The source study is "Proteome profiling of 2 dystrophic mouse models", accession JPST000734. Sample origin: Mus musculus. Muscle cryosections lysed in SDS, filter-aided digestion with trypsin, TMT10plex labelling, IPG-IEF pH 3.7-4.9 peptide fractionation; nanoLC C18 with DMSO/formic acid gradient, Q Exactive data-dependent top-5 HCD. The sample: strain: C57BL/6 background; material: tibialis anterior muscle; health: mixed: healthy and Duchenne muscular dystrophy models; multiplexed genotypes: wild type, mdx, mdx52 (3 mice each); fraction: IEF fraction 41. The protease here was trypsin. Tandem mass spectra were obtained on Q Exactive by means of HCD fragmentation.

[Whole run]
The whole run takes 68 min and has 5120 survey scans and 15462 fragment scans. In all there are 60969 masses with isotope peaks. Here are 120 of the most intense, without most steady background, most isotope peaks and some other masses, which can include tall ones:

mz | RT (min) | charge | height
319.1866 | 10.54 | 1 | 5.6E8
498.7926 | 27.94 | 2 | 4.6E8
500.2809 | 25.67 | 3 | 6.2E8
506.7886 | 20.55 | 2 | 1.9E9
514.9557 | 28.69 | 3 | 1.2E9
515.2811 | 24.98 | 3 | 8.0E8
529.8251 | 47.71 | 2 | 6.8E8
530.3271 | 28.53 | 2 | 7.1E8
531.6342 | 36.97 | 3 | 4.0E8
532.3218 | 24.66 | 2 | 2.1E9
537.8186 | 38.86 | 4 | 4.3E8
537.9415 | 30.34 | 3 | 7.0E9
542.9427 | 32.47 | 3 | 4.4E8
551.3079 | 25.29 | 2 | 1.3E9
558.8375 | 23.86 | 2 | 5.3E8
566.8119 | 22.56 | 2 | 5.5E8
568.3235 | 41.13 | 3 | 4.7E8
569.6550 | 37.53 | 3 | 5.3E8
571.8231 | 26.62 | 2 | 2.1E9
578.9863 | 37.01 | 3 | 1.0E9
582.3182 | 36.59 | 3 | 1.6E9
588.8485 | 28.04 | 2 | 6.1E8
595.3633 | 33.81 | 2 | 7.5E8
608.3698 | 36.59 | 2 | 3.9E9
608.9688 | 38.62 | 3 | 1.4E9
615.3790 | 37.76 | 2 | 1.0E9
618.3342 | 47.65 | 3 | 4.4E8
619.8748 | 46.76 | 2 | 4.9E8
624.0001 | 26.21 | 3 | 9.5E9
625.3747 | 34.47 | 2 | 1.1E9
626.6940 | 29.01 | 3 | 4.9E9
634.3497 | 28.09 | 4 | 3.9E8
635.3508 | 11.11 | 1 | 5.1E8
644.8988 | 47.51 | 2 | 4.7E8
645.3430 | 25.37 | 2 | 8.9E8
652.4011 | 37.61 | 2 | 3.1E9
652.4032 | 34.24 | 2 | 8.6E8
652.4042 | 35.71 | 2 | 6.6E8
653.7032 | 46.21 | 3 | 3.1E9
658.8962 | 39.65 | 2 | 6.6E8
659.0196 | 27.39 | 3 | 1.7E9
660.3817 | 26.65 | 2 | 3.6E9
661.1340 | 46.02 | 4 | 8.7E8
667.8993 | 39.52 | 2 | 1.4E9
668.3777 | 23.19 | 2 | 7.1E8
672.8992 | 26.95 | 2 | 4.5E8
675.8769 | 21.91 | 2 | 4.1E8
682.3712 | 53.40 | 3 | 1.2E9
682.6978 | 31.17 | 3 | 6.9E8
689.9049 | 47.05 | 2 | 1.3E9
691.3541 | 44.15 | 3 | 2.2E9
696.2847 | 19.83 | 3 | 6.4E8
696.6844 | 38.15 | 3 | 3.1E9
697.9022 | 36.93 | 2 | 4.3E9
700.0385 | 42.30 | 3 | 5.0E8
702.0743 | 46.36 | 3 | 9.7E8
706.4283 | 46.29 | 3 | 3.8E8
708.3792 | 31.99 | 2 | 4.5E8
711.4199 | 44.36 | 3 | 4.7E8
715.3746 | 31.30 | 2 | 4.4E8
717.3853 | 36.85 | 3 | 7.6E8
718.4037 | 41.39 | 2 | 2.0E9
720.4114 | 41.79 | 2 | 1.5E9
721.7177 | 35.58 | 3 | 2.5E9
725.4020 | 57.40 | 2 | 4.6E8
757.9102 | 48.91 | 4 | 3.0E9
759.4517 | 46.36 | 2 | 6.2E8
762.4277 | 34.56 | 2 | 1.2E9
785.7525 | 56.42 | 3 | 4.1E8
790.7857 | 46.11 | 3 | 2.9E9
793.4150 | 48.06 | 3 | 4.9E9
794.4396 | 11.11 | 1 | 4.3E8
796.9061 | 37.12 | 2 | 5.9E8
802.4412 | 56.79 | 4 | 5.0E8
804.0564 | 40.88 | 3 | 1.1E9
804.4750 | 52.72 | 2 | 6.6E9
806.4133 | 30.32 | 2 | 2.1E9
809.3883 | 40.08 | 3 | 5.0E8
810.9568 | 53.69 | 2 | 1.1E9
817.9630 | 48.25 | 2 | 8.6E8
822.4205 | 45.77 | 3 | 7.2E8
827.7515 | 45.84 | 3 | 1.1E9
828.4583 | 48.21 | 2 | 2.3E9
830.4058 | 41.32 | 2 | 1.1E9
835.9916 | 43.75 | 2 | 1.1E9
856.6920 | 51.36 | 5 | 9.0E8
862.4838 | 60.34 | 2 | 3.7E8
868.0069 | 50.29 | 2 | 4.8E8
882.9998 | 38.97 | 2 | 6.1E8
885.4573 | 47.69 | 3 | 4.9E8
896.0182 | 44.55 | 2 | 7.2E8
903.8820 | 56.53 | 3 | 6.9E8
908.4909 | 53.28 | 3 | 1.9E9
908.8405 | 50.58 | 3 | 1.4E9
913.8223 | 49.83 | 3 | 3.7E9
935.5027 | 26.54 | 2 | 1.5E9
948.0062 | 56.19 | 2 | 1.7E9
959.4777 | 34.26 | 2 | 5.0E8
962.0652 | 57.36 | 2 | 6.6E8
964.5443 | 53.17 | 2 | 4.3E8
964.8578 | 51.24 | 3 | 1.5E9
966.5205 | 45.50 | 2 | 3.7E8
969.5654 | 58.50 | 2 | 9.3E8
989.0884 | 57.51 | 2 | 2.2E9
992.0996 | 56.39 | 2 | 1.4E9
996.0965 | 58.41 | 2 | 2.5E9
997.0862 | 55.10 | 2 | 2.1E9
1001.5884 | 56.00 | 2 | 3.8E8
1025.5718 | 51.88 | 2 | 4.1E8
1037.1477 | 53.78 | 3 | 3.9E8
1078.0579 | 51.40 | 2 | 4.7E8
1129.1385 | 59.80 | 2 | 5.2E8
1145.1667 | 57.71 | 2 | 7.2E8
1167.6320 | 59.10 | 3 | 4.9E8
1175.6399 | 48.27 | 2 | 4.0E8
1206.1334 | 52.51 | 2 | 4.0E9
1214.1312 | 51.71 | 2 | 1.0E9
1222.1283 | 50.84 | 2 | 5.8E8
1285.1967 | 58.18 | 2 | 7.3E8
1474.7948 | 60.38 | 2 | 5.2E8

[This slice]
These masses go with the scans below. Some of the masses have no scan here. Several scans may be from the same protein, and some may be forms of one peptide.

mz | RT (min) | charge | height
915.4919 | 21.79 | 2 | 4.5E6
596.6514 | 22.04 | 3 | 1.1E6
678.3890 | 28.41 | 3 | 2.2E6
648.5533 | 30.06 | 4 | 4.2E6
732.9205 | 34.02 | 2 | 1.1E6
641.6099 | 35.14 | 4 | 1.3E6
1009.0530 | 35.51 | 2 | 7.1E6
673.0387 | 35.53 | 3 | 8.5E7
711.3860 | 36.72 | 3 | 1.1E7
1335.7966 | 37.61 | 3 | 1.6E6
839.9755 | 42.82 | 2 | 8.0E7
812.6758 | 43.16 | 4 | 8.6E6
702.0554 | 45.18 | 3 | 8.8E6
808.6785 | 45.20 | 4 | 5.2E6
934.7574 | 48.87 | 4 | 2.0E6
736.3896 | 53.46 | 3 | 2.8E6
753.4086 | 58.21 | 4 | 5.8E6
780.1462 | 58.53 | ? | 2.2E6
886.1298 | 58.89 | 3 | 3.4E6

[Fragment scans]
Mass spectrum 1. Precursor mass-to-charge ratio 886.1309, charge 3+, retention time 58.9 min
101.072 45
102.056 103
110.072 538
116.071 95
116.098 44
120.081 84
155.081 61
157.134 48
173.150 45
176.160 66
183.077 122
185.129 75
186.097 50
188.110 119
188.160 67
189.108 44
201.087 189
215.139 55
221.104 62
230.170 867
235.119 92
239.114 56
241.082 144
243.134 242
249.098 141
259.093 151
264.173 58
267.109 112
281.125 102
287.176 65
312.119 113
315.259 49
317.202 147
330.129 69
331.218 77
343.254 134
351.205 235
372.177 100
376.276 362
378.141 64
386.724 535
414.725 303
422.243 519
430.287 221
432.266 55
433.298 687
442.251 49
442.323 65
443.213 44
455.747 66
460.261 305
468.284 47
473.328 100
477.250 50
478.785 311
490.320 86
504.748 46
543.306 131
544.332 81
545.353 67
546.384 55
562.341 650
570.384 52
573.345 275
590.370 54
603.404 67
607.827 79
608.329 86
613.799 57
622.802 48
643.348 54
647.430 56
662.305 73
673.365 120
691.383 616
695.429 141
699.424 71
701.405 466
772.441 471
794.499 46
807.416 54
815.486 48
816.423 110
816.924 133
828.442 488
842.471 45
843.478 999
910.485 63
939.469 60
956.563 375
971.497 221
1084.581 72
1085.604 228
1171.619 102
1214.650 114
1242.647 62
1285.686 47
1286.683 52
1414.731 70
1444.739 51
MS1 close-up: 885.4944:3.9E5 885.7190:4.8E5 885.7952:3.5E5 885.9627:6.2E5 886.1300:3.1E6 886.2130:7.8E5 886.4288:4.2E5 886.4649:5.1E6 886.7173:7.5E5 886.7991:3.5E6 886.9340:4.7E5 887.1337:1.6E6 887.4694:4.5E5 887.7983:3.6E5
Ranked matches:
- [TMT6plex]-SE[Methyl]LQAALEEAEASLE[Methyl]HEEGK[TMT6plex]: 90%
Source protein: Myosin-1 (Myh1, Q5SX40)
Interpreted peaks:
* 843.478 = b6
* 230.170 = intact tag
* 433.298 = y2
* 562.341 = y3
* 691.383 = y4
* 110.072 = imm(H)
* 828.442 = y5
* 772.441 = b5
* 701.405 = b4
* 956.563 = b7
* 376.276 = y1
* 460.261 = b2
* 414.725 = y5 2+
* 573.345 = b3
* 243.134 = int. LE
* 1085.604 = b8
* 971.497 = y6
* 201.087 = int. EA
* 259.093 = int. EE
* 317.202 = b1
* 241.082 = int. EE-H2O
* 249.098 = int. HE-H2O
* 183.077 = int. EA-H2O
* 1214.650 = b9
* 312.119 = int. EEA-H2O
* 267.109 = int. HE
* 102.056 = imm(E)
* 1171.619 = y8
* 281.125 = int. E[Methyl]H
* 372.177 = int. LEE
* 544.332 = y3-H2O
* 185.129 = int. AL
* 1084.581 = y7
* 1414.731 = b11
* 330.129 = int. EEA
* 545.353 = a3
* 1242.647 = y9
* 239.114 = int. HE-CO
* 432.266 = a2
* 215.139 = int. LE-CO
* 1286.683 = b10 M+1
* 477.250 = y6-H2O 2+
* 442.251 = b2-H2O
* 815.486 = a6
* 157.134 = int. AL-CO
* 1285.686 = b10
* 101.072 = imm(Q)
* 443.213 = int. ALEE

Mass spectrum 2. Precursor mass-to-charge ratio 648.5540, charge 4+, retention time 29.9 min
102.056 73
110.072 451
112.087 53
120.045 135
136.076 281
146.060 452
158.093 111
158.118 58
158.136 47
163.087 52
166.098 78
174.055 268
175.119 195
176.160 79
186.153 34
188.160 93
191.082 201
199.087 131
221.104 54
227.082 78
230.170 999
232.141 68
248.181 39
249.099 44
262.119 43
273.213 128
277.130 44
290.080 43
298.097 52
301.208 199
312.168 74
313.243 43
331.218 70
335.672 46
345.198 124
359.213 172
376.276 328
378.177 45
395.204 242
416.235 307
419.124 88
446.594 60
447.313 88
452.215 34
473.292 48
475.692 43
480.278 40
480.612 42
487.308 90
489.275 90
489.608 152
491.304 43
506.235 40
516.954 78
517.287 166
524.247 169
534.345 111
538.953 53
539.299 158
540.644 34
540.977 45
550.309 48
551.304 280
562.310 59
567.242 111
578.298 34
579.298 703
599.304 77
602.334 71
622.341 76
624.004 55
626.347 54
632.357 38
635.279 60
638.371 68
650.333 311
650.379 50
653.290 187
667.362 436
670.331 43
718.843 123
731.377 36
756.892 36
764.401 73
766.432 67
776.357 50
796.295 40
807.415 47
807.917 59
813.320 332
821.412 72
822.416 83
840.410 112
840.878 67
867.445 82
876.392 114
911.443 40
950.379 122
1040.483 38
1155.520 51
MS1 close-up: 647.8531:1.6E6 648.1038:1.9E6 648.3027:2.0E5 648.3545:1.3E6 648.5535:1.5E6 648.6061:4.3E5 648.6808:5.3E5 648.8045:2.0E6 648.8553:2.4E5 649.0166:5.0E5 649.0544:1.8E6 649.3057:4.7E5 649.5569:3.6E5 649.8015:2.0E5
Ranked matches:
- [TMT6plex]-EGYAW[Trp->Kynurenin]AEDK[TMT6plex]EHC[Carbamidomethyl]EEYGR: 90%
Source protein: RNA-splicing ligase RtcB homolog (Rtcb, Q99LF4)
Interpreted peaks:
* 230.170 = intact tag
* 579.298 = b3
* 110.072 = imm(H)
* 813.320 = y6
* 650.333 = b4
* 416.235 = b2
* 136.076 = imm(Y)
* 551.304 = a3
* 395.204 = y3
* 175.119 = y1
* 653.290 = y5
* 359.213 = b1
* 524.247 = y4
* 718.843 = y9 2+
* 950.379 = y7
* 876.392 = y12 2+
* 840.410 = b5
* 158.093 = y1-NH3
* 487.308 = int. K[TMT6plex]E
* 419.124 = int. C[Carbamidomethyl]EE
* 622.341 = a4
* 102.056 = imm(E)
* 821.412 = b10 2+
* 602.334 = int. EDK[TMT6plex]
* 331.218 = a1
* 232.141 = y2
* 840.878 = y11 2+
* 635.279 = y5-H2O
* 112.087 = imm(R-NH3)
* 298.097 = int. HC[Carbamidomethyl]
* 1155.520 = b8
* 776.357 = y10 2+
* 473.292 = int. DK[TMT6plex]
* 378.177 = y3-NH3
* 290.080 = int. C[Carbamidomethyl]E
* 262.119 = int. AW[Trp->Kynurenin]
* 475.692 = y7 2+
* 911.443 = b6
* 506.235 = y4-H2O
* 796.295 = y6-NH3
* 1040.483 = b7
* 731.377 = int. EDK[TMT6plex]E
* 756.892 = b9 2+

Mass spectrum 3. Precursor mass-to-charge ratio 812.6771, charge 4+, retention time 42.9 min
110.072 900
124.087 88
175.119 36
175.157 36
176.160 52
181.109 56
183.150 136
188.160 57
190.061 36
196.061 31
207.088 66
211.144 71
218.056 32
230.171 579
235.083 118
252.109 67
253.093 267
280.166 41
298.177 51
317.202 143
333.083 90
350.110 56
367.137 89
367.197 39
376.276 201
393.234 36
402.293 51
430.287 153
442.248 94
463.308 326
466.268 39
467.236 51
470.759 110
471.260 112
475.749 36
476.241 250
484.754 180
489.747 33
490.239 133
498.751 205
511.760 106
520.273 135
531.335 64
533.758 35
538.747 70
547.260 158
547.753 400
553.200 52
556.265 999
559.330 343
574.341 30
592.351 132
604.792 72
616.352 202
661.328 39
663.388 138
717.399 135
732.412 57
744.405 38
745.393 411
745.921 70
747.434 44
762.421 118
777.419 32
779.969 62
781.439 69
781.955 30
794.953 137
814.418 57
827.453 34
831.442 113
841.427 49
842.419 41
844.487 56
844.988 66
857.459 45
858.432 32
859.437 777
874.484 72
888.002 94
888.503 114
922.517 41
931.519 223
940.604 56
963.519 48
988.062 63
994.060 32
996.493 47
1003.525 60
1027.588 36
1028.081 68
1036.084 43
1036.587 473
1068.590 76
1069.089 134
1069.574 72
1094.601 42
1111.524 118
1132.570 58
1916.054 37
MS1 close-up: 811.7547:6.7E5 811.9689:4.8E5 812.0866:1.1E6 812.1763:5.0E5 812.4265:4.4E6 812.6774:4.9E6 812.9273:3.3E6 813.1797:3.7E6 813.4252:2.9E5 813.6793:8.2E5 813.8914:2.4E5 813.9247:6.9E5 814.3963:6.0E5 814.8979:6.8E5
Ranked matches:
- [TMT6plex]-SLEGENHDPLSSVVK[TMT6plex]EEQM[Oxidation]AESK[TMT6plex] with an M+1 precursor: 99%
Source protein: Nestin (Nes, Q6P5H2)
Interpreted peaks:
* 556.265 = b8 2+
* 110.072 = imm(H)
* 859.437 = b6
* 230.171 = intact tag
* 1036.587 = y15-CH4SO 2+
* 745.393 = b5
* 547.753 = b8-NH3 2+
* 559.330 = b3
* 463.308 = y2
* 253.093 = int. HD
* 931.519 = y13-CH4SO 2+
* 498.751 = b7 2+
* 616.352 = b4
* 376.276 = y1
* 547.260 = b8-H2O 2+
* 430.287 = b2
* 317.202 = b1
* 663.388 = y4
* 183.150 = int. PL-CO
* 717.399 = a5
* 1069.089 = y15 2+ M+1
* 490.239 = b7-NH3 2+
* 592.351 = y3
* 1111.524 = b8
* 831.442 = a6
* 367.137 = int. NHD
* 1068.590 = y15 2+
* 604.792 = b9 2+
* 874.484 = y6-CH4SO
* 211.144 = int. PL
* 252.109 = int. NH
* 531.335 = a3
* 1003.525 = y7-CH4SO
* 1132.570 = y8-CH4SO
* 402.293 = a2
* 298.177 = int. PLS
* 841.427 = b6-H2O
* 963.519 = y13 2+
* 996.493 = b7
* 280.166 = int. PLS-H2O
* 661.328 = b10 2+
* 744.405 = int. K[TMT6plex]EEQ
* 489.747 = b7-H2O 2+
* 777.419 = y9 2+
* 574.341 = y3-H2O

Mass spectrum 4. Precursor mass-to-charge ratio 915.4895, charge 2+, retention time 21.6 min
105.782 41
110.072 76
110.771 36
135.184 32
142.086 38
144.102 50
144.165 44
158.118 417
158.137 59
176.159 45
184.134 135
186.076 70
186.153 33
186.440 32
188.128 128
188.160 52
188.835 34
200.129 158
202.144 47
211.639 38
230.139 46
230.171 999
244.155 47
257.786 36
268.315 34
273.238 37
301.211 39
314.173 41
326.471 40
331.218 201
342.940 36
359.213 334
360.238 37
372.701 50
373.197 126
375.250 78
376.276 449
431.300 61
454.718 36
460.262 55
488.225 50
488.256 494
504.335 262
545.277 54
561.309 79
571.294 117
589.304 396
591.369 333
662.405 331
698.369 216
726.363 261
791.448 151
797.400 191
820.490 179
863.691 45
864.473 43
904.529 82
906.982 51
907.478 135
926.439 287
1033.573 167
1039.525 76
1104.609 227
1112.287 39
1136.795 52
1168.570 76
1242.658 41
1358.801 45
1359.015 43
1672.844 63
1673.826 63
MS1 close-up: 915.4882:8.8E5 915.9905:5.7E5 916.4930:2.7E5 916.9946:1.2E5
Ranked matches:
- [TMT6plex]-EETHAELEASQK[TMT6plex]: 99%
Source protein: Myosin-1 (Myh1, Q5SX40) (or a close relative)
Interpreted peaks:
* 230.171 = intact tag
* 488.256 = b2
* 376.276 = y1
* 589.304 = b3
* 359.213 = b1
* 591.369 = y3
* 662.405 = y4
* 926.439 = b6
* 504.335 = y2
* 726.363 = b4
* 1104.609 = y8
* 698.369 = a4
* 331.218 = a1
* 797.400 = b5
* 1033.573 = y7
* 791.448 = y5
* 571.294 = b3-H2O
* 904.529 = y6
* 561.309 = a3
* 110.072 = imm(H)
* 1039.525 = b7
* 1168.570 = b8
* 460.262 = a2
* 906.982 = precursor-NH3 2+
* 314.173 = int. AEL
* 454.718 = b6-H2O 2+

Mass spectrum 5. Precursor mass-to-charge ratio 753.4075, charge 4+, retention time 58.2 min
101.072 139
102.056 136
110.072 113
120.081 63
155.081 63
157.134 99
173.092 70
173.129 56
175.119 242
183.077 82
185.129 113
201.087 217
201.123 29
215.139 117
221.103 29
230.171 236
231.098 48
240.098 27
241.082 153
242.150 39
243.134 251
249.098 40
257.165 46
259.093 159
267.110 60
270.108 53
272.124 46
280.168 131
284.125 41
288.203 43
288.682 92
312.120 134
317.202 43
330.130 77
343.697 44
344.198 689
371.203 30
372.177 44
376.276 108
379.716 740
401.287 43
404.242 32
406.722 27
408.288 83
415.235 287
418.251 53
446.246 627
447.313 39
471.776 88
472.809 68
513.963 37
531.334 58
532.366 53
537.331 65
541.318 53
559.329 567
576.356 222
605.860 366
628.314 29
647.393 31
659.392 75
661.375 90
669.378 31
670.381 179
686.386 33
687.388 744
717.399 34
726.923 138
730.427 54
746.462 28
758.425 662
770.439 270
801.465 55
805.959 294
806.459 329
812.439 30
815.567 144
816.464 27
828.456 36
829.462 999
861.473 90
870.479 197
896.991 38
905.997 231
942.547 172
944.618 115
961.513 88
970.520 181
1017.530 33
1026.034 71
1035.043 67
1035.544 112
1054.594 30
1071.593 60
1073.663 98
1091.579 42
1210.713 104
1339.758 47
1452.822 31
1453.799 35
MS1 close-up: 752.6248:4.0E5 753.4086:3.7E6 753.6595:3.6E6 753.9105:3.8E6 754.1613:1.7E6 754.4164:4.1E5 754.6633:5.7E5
Ranked matches:
- [TMT6plex]-SELQAALEEAEASLEHEEGK[TMT6plex]ILR: 99%
Source protein: Myosin-1 (Myh1, Q5SX40)
Interpreted peaks:
* 829.462 = b6
* 687.388 = b4
* 758.425 = b5
* 446.246 = b2
* 559.329 = b3
* 605.860 = y8 2+
* 806.459 = y12 2+ M+1
* 805.959 = y12 2+
* 770.439 = y11 2+
* 243.134 = int. EL
* 175.119 = y1
* 230.171 = intact tag
* 905.997 = y14 2+
* 201.087 = int. EA
* 870.479 = y13 2+
* 970.520 = y15 2+
* 670.381 = y9 2+
* 942.547 = b7
* 259.093 = int. EE
* 241.082 = int. EE-H2O
* 815.567 = y5
* 101.072 = imm(Q)
* 726.923 = y10 2+
* 102.056 = imm(E)
* 312.120 = int. EEA-H2O
* 215.139 = int. EL-CO
* 944.618 = y6
* 110.072 = imm(H)
* 185.129 = int. AL
* 1035.544 = y16 2+ M+1
* 1210.713 = y8
* 157.134 = int. AL-CO
* 1073.663 = y7
* 861.473 = y13-H2O 2+
* 661.375 = y9-H2O 2+
* 961.513 = y15-H2O 2+
* 408.288 = y5 2+
* 183.077 = int. EA-H2O
* 330.130 = int. EEA
* 659.392 = a4
* 1026.034 = y16-H2O 2+
* 173.092 = int. EA-CO
* 472.809 = y6 2+
* 1035.043 = y16 2+
* 537.331 = y7 2+
* 1071.593 = b8
* 267.110 = int. EH
* 531.334 = a3
* 173.129 = int. SL-CO
* 801.465 = a6
* 730.427 = a5
* 418.251 = a2
* 541.318 = b3-H2O
* 231.098 = int. EE-CO
* 1339.758 = y9
* 272.124 = int. AEA
* 372.177 = int. LEE
* 317.202 = b1
* 288.203 = y2
* 401.287 = y3
* 1091.579 = y17 2+
* 249.098 = int. EH-H2O
* 242.150 = int. LQ
* 896.991 = y14-H2O 2+
* 513.963 = y11 3+
* 404.242 = y8 3+
* 669.378 = b4-H2O
* 812.439 = b6-NH3
* 201.123 = int. SL

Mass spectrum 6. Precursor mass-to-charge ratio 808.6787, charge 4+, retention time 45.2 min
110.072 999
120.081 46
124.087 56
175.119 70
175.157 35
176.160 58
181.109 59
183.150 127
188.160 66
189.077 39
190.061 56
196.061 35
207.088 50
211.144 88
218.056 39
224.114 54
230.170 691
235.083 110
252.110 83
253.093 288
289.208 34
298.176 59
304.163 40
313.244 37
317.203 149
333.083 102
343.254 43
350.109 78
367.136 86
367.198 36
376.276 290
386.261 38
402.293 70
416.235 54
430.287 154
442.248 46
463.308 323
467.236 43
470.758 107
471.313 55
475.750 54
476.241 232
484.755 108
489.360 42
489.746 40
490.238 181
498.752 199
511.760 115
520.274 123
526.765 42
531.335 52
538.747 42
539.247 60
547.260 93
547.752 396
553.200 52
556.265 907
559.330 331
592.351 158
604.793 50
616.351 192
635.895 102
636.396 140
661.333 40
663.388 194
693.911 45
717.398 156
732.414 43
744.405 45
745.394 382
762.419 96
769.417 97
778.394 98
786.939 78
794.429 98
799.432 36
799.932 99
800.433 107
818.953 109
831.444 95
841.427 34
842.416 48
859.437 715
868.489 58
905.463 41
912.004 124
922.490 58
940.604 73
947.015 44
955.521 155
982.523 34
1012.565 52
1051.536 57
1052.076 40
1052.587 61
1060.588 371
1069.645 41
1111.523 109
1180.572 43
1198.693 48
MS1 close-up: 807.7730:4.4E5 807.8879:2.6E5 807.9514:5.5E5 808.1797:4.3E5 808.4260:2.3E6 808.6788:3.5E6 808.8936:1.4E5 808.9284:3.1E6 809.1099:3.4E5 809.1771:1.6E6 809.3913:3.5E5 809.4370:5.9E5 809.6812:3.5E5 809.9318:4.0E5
Ranked matches:
- [TMT6plex]-SLEGENHDPLSSVVK[TMT6plex]EEQMAESK[TMT6plex] with an M+1 precursor: 99%
Source protein: Nestin (Nes, Q6P5H2)
Interpreted peaks:
* 110.072 = imm(H)
* 556.265 = b8 2+
* 859.437 = b6
* 230.170 = intact tag
* 547.752 = b8-NH3 2+
* 745.394 = b5
* 1060.588 = y15 2+
* 559.330 = b3
* 463.308 = y2
* 376.276 = y1
* 253.093 = int. HD
* 498.752 = b7 2+
* 663.388 = y4
* 616.351 = b4
* 490.238 = b7-NH3 2+
* 592.351 = y3
* 717.398 = a5
* 955.521 = y13 2+
* 430.287 = b2
* 317.203 = b1
* 183.150 = int. PL-CO
* 912.004 = y12 2+
* 818.953 = y10 2+
* 1111.523 = b8
* 794.429 = y5
* 769.417 = y9 2+
* 831.444 = a6
* 547.260 = b8-H2O 2+
* 211.144 = int. PL
* 367.136 = int. NHD
* 252.110 = int. NH
* 402.293 = a2
* 1052.587 = y15-NH3 2+ M+1
* 298.176 = int. PLS
* 922.490 = y6
* 868.489 = y11 2+
* 1051.536 = y7
* 224.114 = int. NH-CO
* 531.335 = a3
* 604.793 = b9 2+
* 842.416 = b6-NH3
* 744.405 = int. K[TMT6plex]EEQ
* 947.015 = y13-NH3 2+
* 1180.572 = y8
* 905.463 = y6-NH3
* 661.333 = b10 2+
* 1052.076 = y15-NH3 2+
* 489.746 = b7-H2O 2+
* 289.208 = a1
* 841.427 = b6-H2O

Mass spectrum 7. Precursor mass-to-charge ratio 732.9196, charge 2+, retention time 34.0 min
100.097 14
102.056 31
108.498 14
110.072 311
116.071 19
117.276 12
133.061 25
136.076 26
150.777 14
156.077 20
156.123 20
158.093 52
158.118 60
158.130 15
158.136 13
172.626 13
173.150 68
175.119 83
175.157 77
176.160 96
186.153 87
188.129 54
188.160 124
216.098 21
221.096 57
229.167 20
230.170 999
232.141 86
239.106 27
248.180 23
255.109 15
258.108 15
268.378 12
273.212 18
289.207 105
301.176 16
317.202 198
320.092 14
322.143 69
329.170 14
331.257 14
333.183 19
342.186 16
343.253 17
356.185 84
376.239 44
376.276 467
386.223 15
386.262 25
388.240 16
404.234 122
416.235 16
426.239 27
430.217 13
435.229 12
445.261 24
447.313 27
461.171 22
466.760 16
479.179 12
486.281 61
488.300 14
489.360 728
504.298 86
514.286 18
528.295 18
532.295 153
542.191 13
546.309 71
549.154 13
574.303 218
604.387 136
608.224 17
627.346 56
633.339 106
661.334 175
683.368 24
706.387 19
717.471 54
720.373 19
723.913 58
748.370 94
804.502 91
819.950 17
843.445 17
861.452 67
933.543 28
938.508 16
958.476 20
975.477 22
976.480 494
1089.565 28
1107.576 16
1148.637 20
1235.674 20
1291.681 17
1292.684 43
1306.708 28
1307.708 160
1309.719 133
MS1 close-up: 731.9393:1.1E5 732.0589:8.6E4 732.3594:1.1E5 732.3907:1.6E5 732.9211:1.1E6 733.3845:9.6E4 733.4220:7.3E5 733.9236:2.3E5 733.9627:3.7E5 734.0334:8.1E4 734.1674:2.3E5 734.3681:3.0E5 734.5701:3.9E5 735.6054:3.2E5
Ranked matches:
- [TMT6plex]-SSQESLDIK[TMT6plex]: 99%
Source protein: Ribosomal protein S6 kinase delta-1 (Rps6kc1, Q8BLK9)
Interpreted peaks:
* 230.170 = intact tag
* 489.360 = y2
* 976.480 = b7
* 376.276 = y1
* 317.202 = b1
* 661.334 = b4
* 532.295 = b3
* 604.387 = y3
* 404.234 = b2
* 633.339 = a4
* 289.207 = a1
* 748.370 = b5
* 804.502 = y5
* 504.298 = a3
* 861.452 = b6
* 723.913 = precursor-H2O 2+
* 717.471 = y4
* 376.239 = a2
* 102.056 = imm(E)
* 1089.565 = b8
* 933.543 = y6
* 216.098 = int. SQ
* 958.476 = b7-H2O
* 1148.637 = y8
* 720.373 = a5
* 514.286 = b3-H2O
* 843.445 = b6-H2O
* 258.108 = int. QE
* 386.223 = b2-H2O

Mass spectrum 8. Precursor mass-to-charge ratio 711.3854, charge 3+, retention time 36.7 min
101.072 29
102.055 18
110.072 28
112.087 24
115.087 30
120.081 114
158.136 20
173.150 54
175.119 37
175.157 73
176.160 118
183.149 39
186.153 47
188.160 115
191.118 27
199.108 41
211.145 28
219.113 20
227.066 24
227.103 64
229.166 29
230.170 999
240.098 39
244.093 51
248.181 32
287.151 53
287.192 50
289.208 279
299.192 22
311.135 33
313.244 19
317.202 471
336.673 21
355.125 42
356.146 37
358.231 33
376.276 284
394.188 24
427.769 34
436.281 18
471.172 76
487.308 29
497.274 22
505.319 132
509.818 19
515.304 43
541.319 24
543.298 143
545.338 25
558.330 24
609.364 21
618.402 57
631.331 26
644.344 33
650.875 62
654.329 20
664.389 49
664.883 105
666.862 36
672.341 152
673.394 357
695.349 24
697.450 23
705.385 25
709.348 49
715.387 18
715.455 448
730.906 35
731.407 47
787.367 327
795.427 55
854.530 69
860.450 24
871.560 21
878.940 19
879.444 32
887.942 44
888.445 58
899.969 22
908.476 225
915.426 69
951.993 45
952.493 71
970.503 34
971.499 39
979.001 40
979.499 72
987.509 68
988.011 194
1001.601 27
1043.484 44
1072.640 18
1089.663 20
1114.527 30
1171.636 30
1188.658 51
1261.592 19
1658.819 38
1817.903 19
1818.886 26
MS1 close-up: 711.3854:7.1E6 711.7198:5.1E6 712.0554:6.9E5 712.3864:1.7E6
Ranked matches:
- [TMT6plex]-SPEEDQQAFRPLEK[TMT6plex]: 99%
Source protein: Nestin (Nes, Q6P5H2)
Interpreted peaks:
* 230.170 = intact tag
* 317.202 = b1
* 715.455 = y4
* 673.394 = y9 2+
* 787.367 = b5
* 376.276 = y1
* 289.208 = a1
* 908.476 = y13 2+
* 672.341 = b4
* 543.298 = b3
* 505.319 = y2
* 120.081 = imm(F)
* 664.883 = y9-NH3 2+
* 471.172 = int. PEED
* 854.530 = y5-NH3
* 915.426 = b6
* 227.103 = int. PE
* 618.402 = y3
* 795.427 = y11 2+
* 244.093 = int. DQ
* 664.389 = y9-H2O 2+
* 709.348 = b10 2+
* 731.407 = y10 2+ M+1
* 1043.484 = b7
* 515.304 = a3
* 199.108 = int. PE-CO
* 183.149 = int. PL-CO
* 356.146 = int. PEE
* 730.906 = y10 2+
* 427.769 = y5-NH3 2+
* 644.344 = a4
* 358.231 = y4 2+
* 879.444 = b13 2+ M+1
* 1114.527 = b8
* 101.072 = imm(Q)
* 487.308 = y2-H2O
* 211.145 = int. PL
* 191.118 = int. AF-CO
* 1001.601 = y6-NH3
* 705.385 = precursor-H2O 3+
* 545.338 = y7 2+
* 112.087 = imm(R-NH3)
* 697.450 = y4-H2O
* 899.969 = y13-NH3 2+
* 871.560 = y5
* 609.364 = y8 2+
* 1089.663 = y7
* 654.329 = b4-H2O
* 219.113 = int. AF
* 1261.592 = b9
* 878.940 = b13 2+
* 509.818 = y6 2+
* 102.055 = imm(E)
* 1072.640 = y7-NH3
* 436.281 = y5 2+

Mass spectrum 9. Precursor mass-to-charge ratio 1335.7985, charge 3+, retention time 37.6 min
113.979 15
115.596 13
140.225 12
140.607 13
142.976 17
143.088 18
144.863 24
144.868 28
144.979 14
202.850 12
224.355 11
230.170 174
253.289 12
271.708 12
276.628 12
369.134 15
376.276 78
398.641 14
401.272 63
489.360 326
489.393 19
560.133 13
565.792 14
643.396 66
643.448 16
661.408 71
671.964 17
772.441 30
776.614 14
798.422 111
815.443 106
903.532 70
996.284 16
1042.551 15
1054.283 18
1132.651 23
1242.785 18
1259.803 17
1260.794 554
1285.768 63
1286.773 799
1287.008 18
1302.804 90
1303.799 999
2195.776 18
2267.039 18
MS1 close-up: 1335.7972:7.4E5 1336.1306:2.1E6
Ranked matches: no reliable match

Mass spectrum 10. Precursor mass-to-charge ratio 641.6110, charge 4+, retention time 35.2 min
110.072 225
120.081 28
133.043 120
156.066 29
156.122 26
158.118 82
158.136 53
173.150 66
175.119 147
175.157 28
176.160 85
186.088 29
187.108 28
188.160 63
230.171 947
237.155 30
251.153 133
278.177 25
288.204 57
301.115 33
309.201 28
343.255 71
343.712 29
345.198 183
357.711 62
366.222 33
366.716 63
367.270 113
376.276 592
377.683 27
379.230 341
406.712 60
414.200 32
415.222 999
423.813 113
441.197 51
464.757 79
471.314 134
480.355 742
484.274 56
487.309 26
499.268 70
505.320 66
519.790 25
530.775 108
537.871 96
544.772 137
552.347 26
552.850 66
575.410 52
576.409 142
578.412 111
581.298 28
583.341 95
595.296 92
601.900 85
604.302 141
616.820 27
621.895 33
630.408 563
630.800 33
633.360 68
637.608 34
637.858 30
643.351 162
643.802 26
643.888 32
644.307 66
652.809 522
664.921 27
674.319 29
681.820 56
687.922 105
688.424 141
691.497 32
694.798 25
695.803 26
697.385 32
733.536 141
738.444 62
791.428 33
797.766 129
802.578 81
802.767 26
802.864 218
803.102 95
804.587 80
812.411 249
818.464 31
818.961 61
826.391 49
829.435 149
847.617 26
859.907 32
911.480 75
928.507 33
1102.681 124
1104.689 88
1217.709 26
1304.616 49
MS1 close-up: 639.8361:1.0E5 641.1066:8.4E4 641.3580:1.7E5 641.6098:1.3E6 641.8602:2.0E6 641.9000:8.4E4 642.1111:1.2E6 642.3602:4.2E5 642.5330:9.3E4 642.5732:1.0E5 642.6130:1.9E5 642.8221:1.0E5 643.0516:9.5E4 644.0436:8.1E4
Ranked matches:
- [TMT6plex]-DRVNDVC[Carbamidomethyl]TN[Deamidated]GQDLIK[TMT6plex]K[TMT6plex]: 99%
Source protein: Spectrin alpha chain, non-erythrocytic 1 (Sptan1, P16546)
Interpreted peaks:
* 415.222 = b5 2+
* 230.171 = intact tag
* 480.355 = y4 2+
* 376.276 = y1
* 630.408 = y7 2+
* 652.809 = b9 2+
* 812.411 = b5-NH3
* 802.864 = b12 2+
* 345.198 = b1
* 829.435 = b5
* 688.424 = y8 2+ M+1
* 733.536 = y2
* 544.772 = b7 2+
* 251.153 = b2 2+
* 133.043 = imm(C(cam))
* 423.813 = y3 2+
* 367.270 = y2 2+
* 687.922 = y8 2+
* 537.871 = y5 2+
* 583.341 = b3-NH3
* 595.296 = b8 2+
* 601.900 = y6 2+
* 464.757 = b6 2+
* 911.480 = b6-NH3
* 357.711 = b4 2+
* 738.444 = y9 2+
* 818.961 = y10 2+ M+1
* 406.712 = b5-NH3 2+
* 484.274 = b2-NH3
* 1304.616 = b9
* 301.115 = int. N[Deamidated]GQ
* 928.507 = b6
* 621.895 = y7-NH3 2+
* 697.385 = b4-NH3
* 414.200 = int. GQDL
* 818.464 = y10 2+
* 186.088 = int. GQ
* 643.802 = b9-H2O 2+

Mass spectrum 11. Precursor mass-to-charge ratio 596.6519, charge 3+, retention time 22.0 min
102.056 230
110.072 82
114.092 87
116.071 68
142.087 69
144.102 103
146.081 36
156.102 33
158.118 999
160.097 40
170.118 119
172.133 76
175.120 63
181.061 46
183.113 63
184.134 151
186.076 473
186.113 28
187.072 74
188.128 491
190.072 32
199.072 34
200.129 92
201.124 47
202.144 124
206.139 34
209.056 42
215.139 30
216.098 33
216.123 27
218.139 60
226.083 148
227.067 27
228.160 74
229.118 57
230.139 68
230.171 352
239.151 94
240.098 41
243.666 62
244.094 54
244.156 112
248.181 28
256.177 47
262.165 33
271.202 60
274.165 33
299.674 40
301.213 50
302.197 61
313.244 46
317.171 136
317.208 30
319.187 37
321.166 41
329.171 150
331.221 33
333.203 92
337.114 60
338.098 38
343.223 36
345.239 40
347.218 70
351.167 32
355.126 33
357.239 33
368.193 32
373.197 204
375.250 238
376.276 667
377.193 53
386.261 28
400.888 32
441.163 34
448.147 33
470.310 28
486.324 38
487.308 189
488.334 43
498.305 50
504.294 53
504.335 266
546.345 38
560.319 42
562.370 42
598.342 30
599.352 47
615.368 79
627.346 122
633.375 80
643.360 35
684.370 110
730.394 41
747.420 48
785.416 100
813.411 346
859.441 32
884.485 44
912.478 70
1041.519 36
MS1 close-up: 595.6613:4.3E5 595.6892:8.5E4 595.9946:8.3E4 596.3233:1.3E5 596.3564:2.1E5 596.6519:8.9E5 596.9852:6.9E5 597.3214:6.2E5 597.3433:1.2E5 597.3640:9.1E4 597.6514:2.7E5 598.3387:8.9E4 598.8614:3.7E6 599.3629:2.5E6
Ranked matches:
- VRELEGEVENEQK[TMT6plex]: 99%
Source protein: Myosin-1 (Myh1, Q5SX40) (or a close relative)
Interpreted peaks:
* 376.276 = y1
* 230.171 = intact tag
* 813.411 = b7
* 504.335 = y2
* 102.056 = imm(E)
* 487.308 = y2-NH3
* 627.346 = b5
* 244.156 = y2-NH3 2+
* 684.370 = b6
* 785.416 = a7
* 239.151 = b2-NH3
* 633.375 = y3
* 615.368 = y3-H2O
* 912.478 = b8
* 498.305 = b4
* 747.420 = y4
* 256.177 = b2
* 599.352 = a5
* 884.485 = a8
* 730.394 = y4-NH3
* 486.324 = y2-H2O
* 1041.519 = b9
* 368.193 = b3-NH3
* 859.441 = y5-NH3
* 470.310 = a4

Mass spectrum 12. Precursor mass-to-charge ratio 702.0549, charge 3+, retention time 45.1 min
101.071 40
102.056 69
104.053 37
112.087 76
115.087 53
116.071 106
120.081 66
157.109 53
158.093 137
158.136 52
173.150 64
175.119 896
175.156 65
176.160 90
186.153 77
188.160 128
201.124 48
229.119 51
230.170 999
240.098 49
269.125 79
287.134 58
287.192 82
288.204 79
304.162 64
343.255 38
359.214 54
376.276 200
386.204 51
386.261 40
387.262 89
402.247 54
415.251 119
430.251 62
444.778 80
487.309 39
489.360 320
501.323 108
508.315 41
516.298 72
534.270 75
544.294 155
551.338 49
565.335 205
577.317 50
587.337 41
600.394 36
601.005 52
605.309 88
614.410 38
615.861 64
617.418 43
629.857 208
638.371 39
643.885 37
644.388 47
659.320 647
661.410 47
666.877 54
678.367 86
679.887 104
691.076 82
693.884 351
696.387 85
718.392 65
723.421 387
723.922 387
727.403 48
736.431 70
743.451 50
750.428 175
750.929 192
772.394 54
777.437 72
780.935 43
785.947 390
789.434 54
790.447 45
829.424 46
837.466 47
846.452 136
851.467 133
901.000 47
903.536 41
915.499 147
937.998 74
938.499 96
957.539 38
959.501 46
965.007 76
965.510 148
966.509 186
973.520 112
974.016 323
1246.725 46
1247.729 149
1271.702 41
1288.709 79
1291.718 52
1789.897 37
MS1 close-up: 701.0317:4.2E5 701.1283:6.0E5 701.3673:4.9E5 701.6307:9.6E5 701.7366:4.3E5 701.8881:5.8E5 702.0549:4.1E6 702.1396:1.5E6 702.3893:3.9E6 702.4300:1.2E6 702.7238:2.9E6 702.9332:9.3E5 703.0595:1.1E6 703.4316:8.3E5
Ranked matches:
- [TMT6plex]-GQEDLK[TMT6plex]EQLAMVER: 99%
Source protein: Myosin-1 (Myh1, Q5SX40) (or a close relative)
Interpreted peaks:
* 230.170 = intact tag
* 175.119 = y1
* 659.320 = b4
* 785.947 = b10 2+
* 723.421 = y10 2+
* 723.922 = y10 2+ M+1
* 693.884 = b8 2+
* 629.857 = b7 2+
* 565.335 = b6 2+
* 750.929 = b9 2+ M+1
* 750.428 = b9 2+
* 544.294 = b3
* 158.093 = y1-NH3
* 846.452 = y7
* 851.467 = b11 2+
* 415.251 = b2
* 605.309 = y5
* 287.192 = b1
* 112.087 = imm(R-NH3)
* 534.270 = y4
* 777.437 = b10-NH3 2+
* 516.298 = a3
* 102.056 = imm(E)
* 718.392 = y6
* 304.162 = y2
* 287.134 = y2-NH3
* 666.877 = y9 2+
* 157.109 = y1-H2O
* 229.119 = int. DL
* 386.204 = y3-NH3
* 201.124 = int. DL-CO
* 901.000 = b12 2+
* 829.424 = y7-NH3
* 780.935 = y11 2+
* 101.071 = imm(Q)
* 487.309 = int. K[TMT6plex]E
* 104.053 = imm(M)
* 600.394 = int. LK[TMT6plex]E

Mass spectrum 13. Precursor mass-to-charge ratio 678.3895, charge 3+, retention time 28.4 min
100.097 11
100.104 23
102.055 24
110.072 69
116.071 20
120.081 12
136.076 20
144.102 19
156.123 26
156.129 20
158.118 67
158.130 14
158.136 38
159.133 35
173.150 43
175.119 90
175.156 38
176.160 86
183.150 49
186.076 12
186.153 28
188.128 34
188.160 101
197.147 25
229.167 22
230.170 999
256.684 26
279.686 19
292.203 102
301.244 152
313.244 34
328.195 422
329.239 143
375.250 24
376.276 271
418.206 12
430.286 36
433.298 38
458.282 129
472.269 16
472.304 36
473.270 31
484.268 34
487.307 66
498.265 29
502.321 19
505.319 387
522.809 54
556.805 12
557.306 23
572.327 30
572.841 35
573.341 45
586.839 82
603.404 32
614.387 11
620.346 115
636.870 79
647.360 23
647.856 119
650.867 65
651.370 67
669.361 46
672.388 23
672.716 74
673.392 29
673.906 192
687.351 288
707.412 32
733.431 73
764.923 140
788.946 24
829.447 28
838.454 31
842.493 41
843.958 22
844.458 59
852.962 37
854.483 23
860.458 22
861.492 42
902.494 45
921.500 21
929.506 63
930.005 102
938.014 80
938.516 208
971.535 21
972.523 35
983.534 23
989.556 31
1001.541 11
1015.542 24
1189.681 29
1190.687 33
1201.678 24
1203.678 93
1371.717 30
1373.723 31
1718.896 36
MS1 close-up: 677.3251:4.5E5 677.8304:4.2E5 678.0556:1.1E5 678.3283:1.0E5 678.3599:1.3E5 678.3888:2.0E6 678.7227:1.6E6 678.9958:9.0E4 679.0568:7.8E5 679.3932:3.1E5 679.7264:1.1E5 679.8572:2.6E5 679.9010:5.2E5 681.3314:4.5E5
Ranked matches:
- [TMT6plex]-VENDK[TMT6plex]QQLDEK[TMT6plex]: 99%
Source protein: Myosin-1 (Myh1, Q5SX40)
Interpreted peaks:
* 230.170 = intact tag
* 505.319 = y2
* 687.351 = b4
* 376.276 = y1
* 673.906 = y7 2+
* 301.244 = a1
* 329.239 = b1
* 764.923 = b9 2+
* 458.282 = b2
* 620.346 = y3
* 586.839 = b6 2+
* 672.716 = precursor-NH3 3+
* 733.431 = y4
* 651.370 = b7 2+ M+1
* 487.307 = y2-H2O
* 650.867 = b7 2+
* 844.458 = y5-NH3
* 522.809 = b5 2+
* 861.492 = y5
* 852.962 = y10 2+
* 430.286 = a2
* 972.523 = y6-NH3
* 707.412 = b8 2+
* 989.556 = y6
* 572.327 = b3
* 829.447 = b10 2+
* 102.055 = imm(E)
* 672.388 = precursor-H2O 3+
* 843.958 = y10-H2O 2+
* 971.535 = y6-H2O
* 614.387 = int. K[TMT6plex]QQ

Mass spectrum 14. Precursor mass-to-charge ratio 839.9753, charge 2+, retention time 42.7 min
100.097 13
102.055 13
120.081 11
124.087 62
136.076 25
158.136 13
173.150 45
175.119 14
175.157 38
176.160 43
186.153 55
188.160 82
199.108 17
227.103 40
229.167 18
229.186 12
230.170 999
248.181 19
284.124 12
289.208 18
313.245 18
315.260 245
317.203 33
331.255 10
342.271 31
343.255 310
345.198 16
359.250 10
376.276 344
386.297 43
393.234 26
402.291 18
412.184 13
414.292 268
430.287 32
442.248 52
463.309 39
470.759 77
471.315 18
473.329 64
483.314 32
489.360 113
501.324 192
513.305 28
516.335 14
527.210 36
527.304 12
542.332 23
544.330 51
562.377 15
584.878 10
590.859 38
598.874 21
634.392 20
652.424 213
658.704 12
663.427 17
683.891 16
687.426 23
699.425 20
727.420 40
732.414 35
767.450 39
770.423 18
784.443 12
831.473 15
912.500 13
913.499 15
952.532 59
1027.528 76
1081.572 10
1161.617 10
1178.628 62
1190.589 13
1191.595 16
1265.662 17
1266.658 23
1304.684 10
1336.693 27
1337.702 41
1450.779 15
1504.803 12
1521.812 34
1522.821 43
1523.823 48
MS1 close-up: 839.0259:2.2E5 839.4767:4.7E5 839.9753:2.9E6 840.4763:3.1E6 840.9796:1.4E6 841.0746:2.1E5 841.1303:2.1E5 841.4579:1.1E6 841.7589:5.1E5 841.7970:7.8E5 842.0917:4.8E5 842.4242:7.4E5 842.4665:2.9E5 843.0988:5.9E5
Ranked matches:
- [TMT6plex]-IASPEGQDYLK[TMT6plex]: 99%
Source protein: RNA-splicing ligase RtcB homolog (Rtcb, Q99LF4)
Interpreted peaks:
* 230.170 = intact tag
* 376.276 = y1
* 343.255 = b1
* 414.292 = b2
* 315.260 = a1
* 652.424 = y3
* 501.324 = b3
* 489.360 = y2
* 1027.528 = b8
* 473.329 = a3
* 1178.628 = y8
* 952.532 = y6
* 386.297 = a2
* 1337.702 = y10 M+1
* 227.103 = int. PE
* 727.420 = b5
* 767.450 = y4
* 527.210 = int. PEGQD
* 483.314 = b3-H2O
* 1336.693 = y10
* 136.076 = imm(Y)
* 1266.658 = y9 M+1
* 699.425 = a5
* 199.108 = int. PE-CO
* 1265.662 = y9
* 1191.595 = b9 M+1
* 913.499 = b7 M+1
* 102.055 = imm(E)
* 412.184 = int. PEGQ
* 1190.589 = b9
* 912.500 = b7
* 284.124 = int. PEG
* 784.443 = b6
* 1081.572 = y7
* 359.250 = y1-NH3

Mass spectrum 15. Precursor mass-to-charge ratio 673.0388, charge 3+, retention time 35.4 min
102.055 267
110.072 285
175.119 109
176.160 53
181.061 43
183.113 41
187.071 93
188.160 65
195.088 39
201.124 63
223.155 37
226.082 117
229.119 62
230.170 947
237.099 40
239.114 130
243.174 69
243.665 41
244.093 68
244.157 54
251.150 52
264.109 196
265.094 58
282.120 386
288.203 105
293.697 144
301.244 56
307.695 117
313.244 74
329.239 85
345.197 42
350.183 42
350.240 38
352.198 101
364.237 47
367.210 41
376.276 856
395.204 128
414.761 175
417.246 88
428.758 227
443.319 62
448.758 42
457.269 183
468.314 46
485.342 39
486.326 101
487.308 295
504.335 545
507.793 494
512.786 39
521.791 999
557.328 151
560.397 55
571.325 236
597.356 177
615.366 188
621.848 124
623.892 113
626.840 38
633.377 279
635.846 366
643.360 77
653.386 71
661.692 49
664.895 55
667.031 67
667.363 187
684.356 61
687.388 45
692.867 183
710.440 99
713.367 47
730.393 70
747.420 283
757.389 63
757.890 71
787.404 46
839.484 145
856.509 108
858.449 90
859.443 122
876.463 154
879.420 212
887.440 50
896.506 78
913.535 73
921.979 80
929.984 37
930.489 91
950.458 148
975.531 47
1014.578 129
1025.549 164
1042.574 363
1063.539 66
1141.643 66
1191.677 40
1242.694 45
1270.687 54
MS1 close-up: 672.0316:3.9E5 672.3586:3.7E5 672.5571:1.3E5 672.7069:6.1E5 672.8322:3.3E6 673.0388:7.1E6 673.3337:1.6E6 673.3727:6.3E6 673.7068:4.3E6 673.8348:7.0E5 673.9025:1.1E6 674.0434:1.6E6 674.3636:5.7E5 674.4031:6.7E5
Relative to scan 11, this peptide measures about 229.16 Da heavier. Shared peaks include scan 11's y1, y2, y3 and y4. Shifted by that mass: that scan's b2 to 485.342, b5 to 856.509, b6 to 913.535, b7 to 1042.574, b8 to 1141.643.
Ranked matches:
- [TMT6plex]-VRELEGEVENEQK[TMT6plex]: 99%
Source protein: Myosin-1 (Myh1, Q5SX40) (or a close relative)
Interpreted peaks:
* 521.791 = b7 2+
* 230.170 = intact tag
* 376.276 = y1
* 504.335 = y2
* 635.846 = b9 2+
* 1042.574 = b7
* 487.308 = y2-NH3
* 747.420 = y4
* 633.377 = y3
* 102.055 = imm(E)
* 571.325 = b8 2+
* 428.758 = b5 2+
* 615.366 = y3-H2O
* 667.363 = precursor-NH3 3+
* 457.269 = b6 2+
* 692.867 = b10 2+
* 597.356 = b3-NH3
* 1025.549 = b7-NH3
* 876.463 = y5
* 839.484 = b5-NH3
* 1014.578 = a7
* 859.443 = y5-NH3
* 307.695 = b3 2+
* 226.082 = int. EN-H2O
* 856.509 = b5
* 486.326 = y2-H2O
* 710.440 = b4-NH3
* 187.071 = int. EG
* 858.449 = y5-H2O
* 329.239 = b1
* 896.506 = b6-NH3
* 913.535 = b6
* 757.890 = b11 2+ M+1
* 730.393 = y4-NH3
* 243.174 = b2 2+
* 244.093 = int. EN
* 667.031 = precursor-H2O 3+
* 1141.643 = b8
* 757.389 = b11 2+
* 201.124 = int. EV-CO
* 229.119 = int. EV
* 684.356 = b10-NH3 2+
* 301.244 = a1
* 1270.687 = b9
* 244.157 = y2-NH3 2+
* 975.531 = y6
* 364.237 = b4 2+
* 468.314 = b2-NH3
* 1242.694 = a9
* 448.758 = b6-NH3 2+
* 512.786 = b7-H2O 2+
* 485.342 = b2
* 626.840 = b9-H2O 2+

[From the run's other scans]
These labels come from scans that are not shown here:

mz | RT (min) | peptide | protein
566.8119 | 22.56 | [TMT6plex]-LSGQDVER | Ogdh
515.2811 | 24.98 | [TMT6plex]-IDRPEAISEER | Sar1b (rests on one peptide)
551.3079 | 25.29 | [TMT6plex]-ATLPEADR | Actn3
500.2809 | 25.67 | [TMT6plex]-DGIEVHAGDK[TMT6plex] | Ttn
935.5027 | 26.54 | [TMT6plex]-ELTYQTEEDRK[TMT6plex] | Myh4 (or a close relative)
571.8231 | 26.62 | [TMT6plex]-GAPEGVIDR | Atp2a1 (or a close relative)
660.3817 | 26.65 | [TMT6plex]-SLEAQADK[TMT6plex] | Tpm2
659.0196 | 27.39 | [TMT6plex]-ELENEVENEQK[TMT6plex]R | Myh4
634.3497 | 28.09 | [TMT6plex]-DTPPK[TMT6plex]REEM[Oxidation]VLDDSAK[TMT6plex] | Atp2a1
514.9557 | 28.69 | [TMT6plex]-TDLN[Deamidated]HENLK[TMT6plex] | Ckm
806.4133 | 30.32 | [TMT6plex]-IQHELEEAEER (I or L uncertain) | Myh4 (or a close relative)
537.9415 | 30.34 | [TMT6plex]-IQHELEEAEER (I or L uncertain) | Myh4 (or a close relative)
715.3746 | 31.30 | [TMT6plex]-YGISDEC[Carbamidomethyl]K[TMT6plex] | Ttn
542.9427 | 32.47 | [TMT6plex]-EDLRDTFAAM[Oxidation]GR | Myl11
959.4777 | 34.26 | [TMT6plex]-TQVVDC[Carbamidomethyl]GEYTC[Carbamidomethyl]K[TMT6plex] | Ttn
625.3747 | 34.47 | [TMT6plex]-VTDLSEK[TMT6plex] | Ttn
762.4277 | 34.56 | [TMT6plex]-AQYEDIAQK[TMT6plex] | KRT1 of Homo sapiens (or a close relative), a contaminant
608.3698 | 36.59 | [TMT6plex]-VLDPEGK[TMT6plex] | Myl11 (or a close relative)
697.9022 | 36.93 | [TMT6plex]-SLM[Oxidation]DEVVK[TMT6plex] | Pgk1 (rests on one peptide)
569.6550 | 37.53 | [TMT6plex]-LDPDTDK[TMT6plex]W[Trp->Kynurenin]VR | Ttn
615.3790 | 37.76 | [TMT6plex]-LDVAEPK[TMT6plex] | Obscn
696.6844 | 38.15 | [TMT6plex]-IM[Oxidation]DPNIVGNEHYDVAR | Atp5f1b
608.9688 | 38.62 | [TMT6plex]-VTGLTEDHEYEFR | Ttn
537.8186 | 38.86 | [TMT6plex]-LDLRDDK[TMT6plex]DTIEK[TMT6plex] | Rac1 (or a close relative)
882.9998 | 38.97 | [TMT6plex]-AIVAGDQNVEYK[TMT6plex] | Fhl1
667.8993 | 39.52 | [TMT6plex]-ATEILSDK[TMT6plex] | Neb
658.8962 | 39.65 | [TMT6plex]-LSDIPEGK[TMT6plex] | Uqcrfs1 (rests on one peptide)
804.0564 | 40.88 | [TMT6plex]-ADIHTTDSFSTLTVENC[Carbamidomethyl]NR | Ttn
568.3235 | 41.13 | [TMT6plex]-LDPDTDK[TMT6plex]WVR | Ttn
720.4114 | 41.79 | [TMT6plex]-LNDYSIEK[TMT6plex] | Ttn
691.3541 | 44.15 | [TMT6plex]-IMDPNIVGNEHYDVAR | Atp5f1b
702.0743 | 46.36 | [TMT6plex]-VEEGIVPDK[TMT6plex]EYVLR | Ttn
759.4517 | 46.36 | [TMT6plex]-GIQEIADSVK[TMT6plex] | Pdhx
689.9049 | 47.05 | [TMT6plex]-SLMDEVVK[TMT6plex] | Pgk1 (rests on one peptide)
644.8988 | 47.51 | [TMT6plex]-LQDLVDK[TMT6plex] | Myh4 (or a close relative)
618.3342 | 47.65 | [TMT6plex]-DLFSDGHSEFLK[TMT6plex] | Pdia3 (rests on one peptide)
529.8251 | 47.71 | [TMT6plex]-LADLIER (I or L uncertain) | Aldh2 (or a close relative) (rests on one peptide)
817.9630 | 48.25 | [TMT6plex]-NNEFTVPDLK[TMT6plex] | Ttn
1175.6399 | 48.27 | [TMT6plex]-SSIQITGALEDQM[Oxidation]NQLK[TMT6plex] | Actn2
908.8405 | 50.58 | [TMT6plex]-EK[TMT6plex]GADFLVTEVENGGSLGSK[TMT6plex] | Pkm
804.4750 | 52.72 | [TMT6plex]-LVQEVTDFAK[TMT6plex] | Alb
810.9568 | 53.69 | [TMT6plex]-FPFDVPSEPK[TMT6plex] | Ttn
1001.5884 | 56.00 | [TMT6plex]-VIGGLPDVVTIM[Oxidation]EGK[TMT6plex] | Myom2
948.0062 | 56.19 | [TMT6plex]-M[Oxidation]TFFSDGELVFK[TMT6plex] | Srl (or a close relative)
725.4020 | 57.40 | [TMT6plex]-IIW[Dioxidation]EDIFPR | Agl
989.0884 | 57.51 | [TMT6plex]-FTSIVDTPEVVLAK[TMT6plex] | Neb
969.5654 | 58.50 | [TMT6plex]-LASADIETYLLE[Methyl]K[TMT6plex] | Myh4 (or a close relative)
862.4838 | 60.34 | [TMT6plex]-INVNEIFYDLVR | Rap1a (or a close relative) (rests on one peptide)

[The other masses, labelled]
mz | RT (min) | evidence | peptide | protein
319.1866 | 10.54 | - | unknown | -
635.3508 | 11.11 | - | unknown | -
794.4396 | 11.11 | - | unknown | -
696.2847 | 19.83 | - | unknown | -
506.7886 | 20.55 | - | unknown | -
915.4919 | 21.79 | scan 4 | [TMT6plex]-EETHAELEASQK[TMT6plex] | Myh1 (or a close relative)
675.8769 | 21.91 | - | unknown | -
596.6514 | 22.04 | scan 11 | VRELEGEVENEQK[TMT6plex] | Myh1 (or a close relative)
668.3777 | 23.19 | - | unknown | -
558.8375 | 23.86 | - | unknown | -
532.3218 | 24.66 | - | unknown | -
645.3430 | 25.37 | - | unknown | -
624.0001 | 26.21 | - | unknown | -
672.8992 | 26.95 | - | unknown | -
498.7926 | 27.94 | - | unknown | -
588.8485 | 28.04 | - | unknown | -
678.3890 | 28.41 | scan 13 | [TMT6plex]-VENDK[TMT6plex]QQLDEK[TMT6plex] | Myh1
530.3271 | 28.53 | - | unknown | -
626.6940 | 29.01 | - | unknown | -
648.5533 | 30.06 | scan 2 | [TMT6plex]-EGYAW[Trp->Kynurenin]AEDK[TMT6plex]EHC[Carbamidomethyl]EEYGR | Rtcb
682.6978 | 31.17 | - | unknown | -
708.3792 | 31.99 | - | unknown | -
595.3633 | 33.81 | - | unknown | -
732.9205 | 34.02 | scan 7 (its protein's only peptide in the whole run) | [TMT6plex]-SSQESLDIK[TMT6plex] | Rps6kc1 (rests on one peptide)
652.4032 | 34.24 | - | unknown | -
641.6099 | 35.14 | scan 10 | [TMT6plex]-DRVNDVC[Carbamidomethyl]TN[Deamidated]GQDLIK[TMT6plex]K[TMT6plex] | Sptan1
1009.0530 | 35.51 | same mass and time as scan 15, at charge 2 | [TMT6plex]-VRELEGEVENEQK[TMT6plex] | Myh1 (or a close relative)
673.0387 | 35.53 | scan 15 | [TMT6plex]-VRELEGEVENEQK[TMT6plex] | Myh1 (or a close relative)
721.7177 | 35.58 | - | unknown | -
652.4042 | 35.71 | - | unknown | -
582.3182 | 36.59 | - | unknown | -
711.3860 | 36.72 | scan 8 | [TMT6plex]-SPEEDQQAFRPLEK[TMT6plex] | Nes
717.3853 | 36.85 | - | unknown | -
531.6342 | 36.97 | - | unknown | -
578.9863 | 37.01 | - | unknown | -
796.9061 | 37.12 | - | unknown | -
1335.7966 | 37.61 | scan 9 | unknown | -
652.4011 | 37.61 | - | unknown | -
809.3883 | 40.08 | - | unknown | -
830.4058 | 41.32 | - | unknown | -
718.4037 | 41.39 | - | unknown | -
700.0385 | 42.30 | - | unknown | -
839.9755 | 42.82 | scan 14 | [TMT6plex]-IASPEGQDYLK[TMT6plex] | Rtcb
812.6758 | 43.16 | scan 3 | [TMT6plex]-SLEGENHDPLSSVVK[TMT6plex]EEQM[Oxidation]AESK[TMT6plex] with an M+1 precursor | Nes
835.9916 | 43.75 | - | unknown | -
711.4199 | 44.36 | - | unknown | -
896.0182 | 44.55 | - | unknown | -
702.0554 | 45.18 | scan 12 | [TMT6plex]-GQEDLK[TMT6plex]EQLAMVER | Myh1 (or a close relative)
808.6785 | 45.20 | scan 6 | [TMT6plex]-SLEGENHDPLSSVVK[TMT6plex]EEQMAESK[TMT6plex] with an M+1 precursor | Nes
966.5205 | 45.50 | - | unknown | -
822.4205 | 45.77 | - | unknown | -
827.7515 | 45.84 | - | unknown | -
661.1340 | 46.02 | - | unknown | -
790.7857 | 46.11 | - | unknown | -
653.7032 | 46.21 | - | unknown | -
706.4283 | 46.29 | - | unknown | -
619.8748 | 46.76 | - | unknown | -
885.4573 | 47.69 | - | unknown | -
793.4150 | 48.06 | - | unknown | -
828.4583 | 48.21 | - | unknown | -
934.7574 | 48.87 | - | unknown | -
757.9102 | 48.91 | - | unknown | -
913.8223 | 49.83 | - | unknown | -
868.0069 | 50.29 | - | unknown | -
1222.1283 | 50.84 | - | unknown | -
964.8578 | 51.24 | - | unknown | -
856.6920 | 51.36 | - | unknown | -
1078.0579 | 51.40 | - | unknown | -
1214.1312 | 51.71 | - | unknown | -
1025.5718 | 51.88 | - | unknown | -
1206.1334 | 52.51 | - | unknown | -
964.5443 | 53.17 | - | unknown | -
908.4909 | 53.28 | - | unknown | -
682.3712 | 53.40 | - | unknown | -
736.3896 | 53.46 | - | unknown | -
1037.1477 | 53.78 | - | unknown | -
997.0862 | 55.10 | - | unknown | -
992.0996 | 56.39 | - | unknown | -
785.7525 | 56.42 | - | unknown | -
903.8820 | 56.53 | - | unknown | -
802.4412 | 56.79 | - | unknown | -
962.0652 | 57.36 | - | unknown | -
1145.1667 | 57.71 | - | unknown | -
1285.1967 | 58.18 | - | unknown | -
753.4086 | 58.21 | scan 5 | [TMT6plex]-SELQAALEEAEASLEHEEGK[TMT6plex]ILR | Myh1
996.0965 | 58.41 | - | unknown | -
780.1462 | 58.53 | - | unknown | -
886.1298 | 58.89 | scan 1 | [TMT6plex]-SE[Methyl]LQAALEEAEASLE[Methyl]HEEGK[TMT6plex] | Myh1
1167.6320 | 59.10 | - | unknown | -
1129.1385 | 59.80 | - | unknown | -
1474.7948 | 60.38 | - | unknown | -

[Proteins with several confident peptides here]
- Scans 1, 4, 5, 11, 12, 13 and 15: 6 peptides of Myosin-1 (Myh1, Q5SX40). These scans cover residues 1076-1086, 1468-1479, 1545-1567, 1670-1683 and 1826-1838 of its 1942 residues. 3 of the peptides could also come from a close relative.
- Scans 2 and 14: 2 peptides of RNA-splicing ligase RtcB homolog (Rtcb, Q99LF4). These scans cover residues 182-198 and 298-308 of its 505 residues.
- Scans 3, 6 and 8: 2 peptides of Nestin (Nes, Q6P5H2). These scans cover residues 688-701 and 977-999 of its 1864 residues.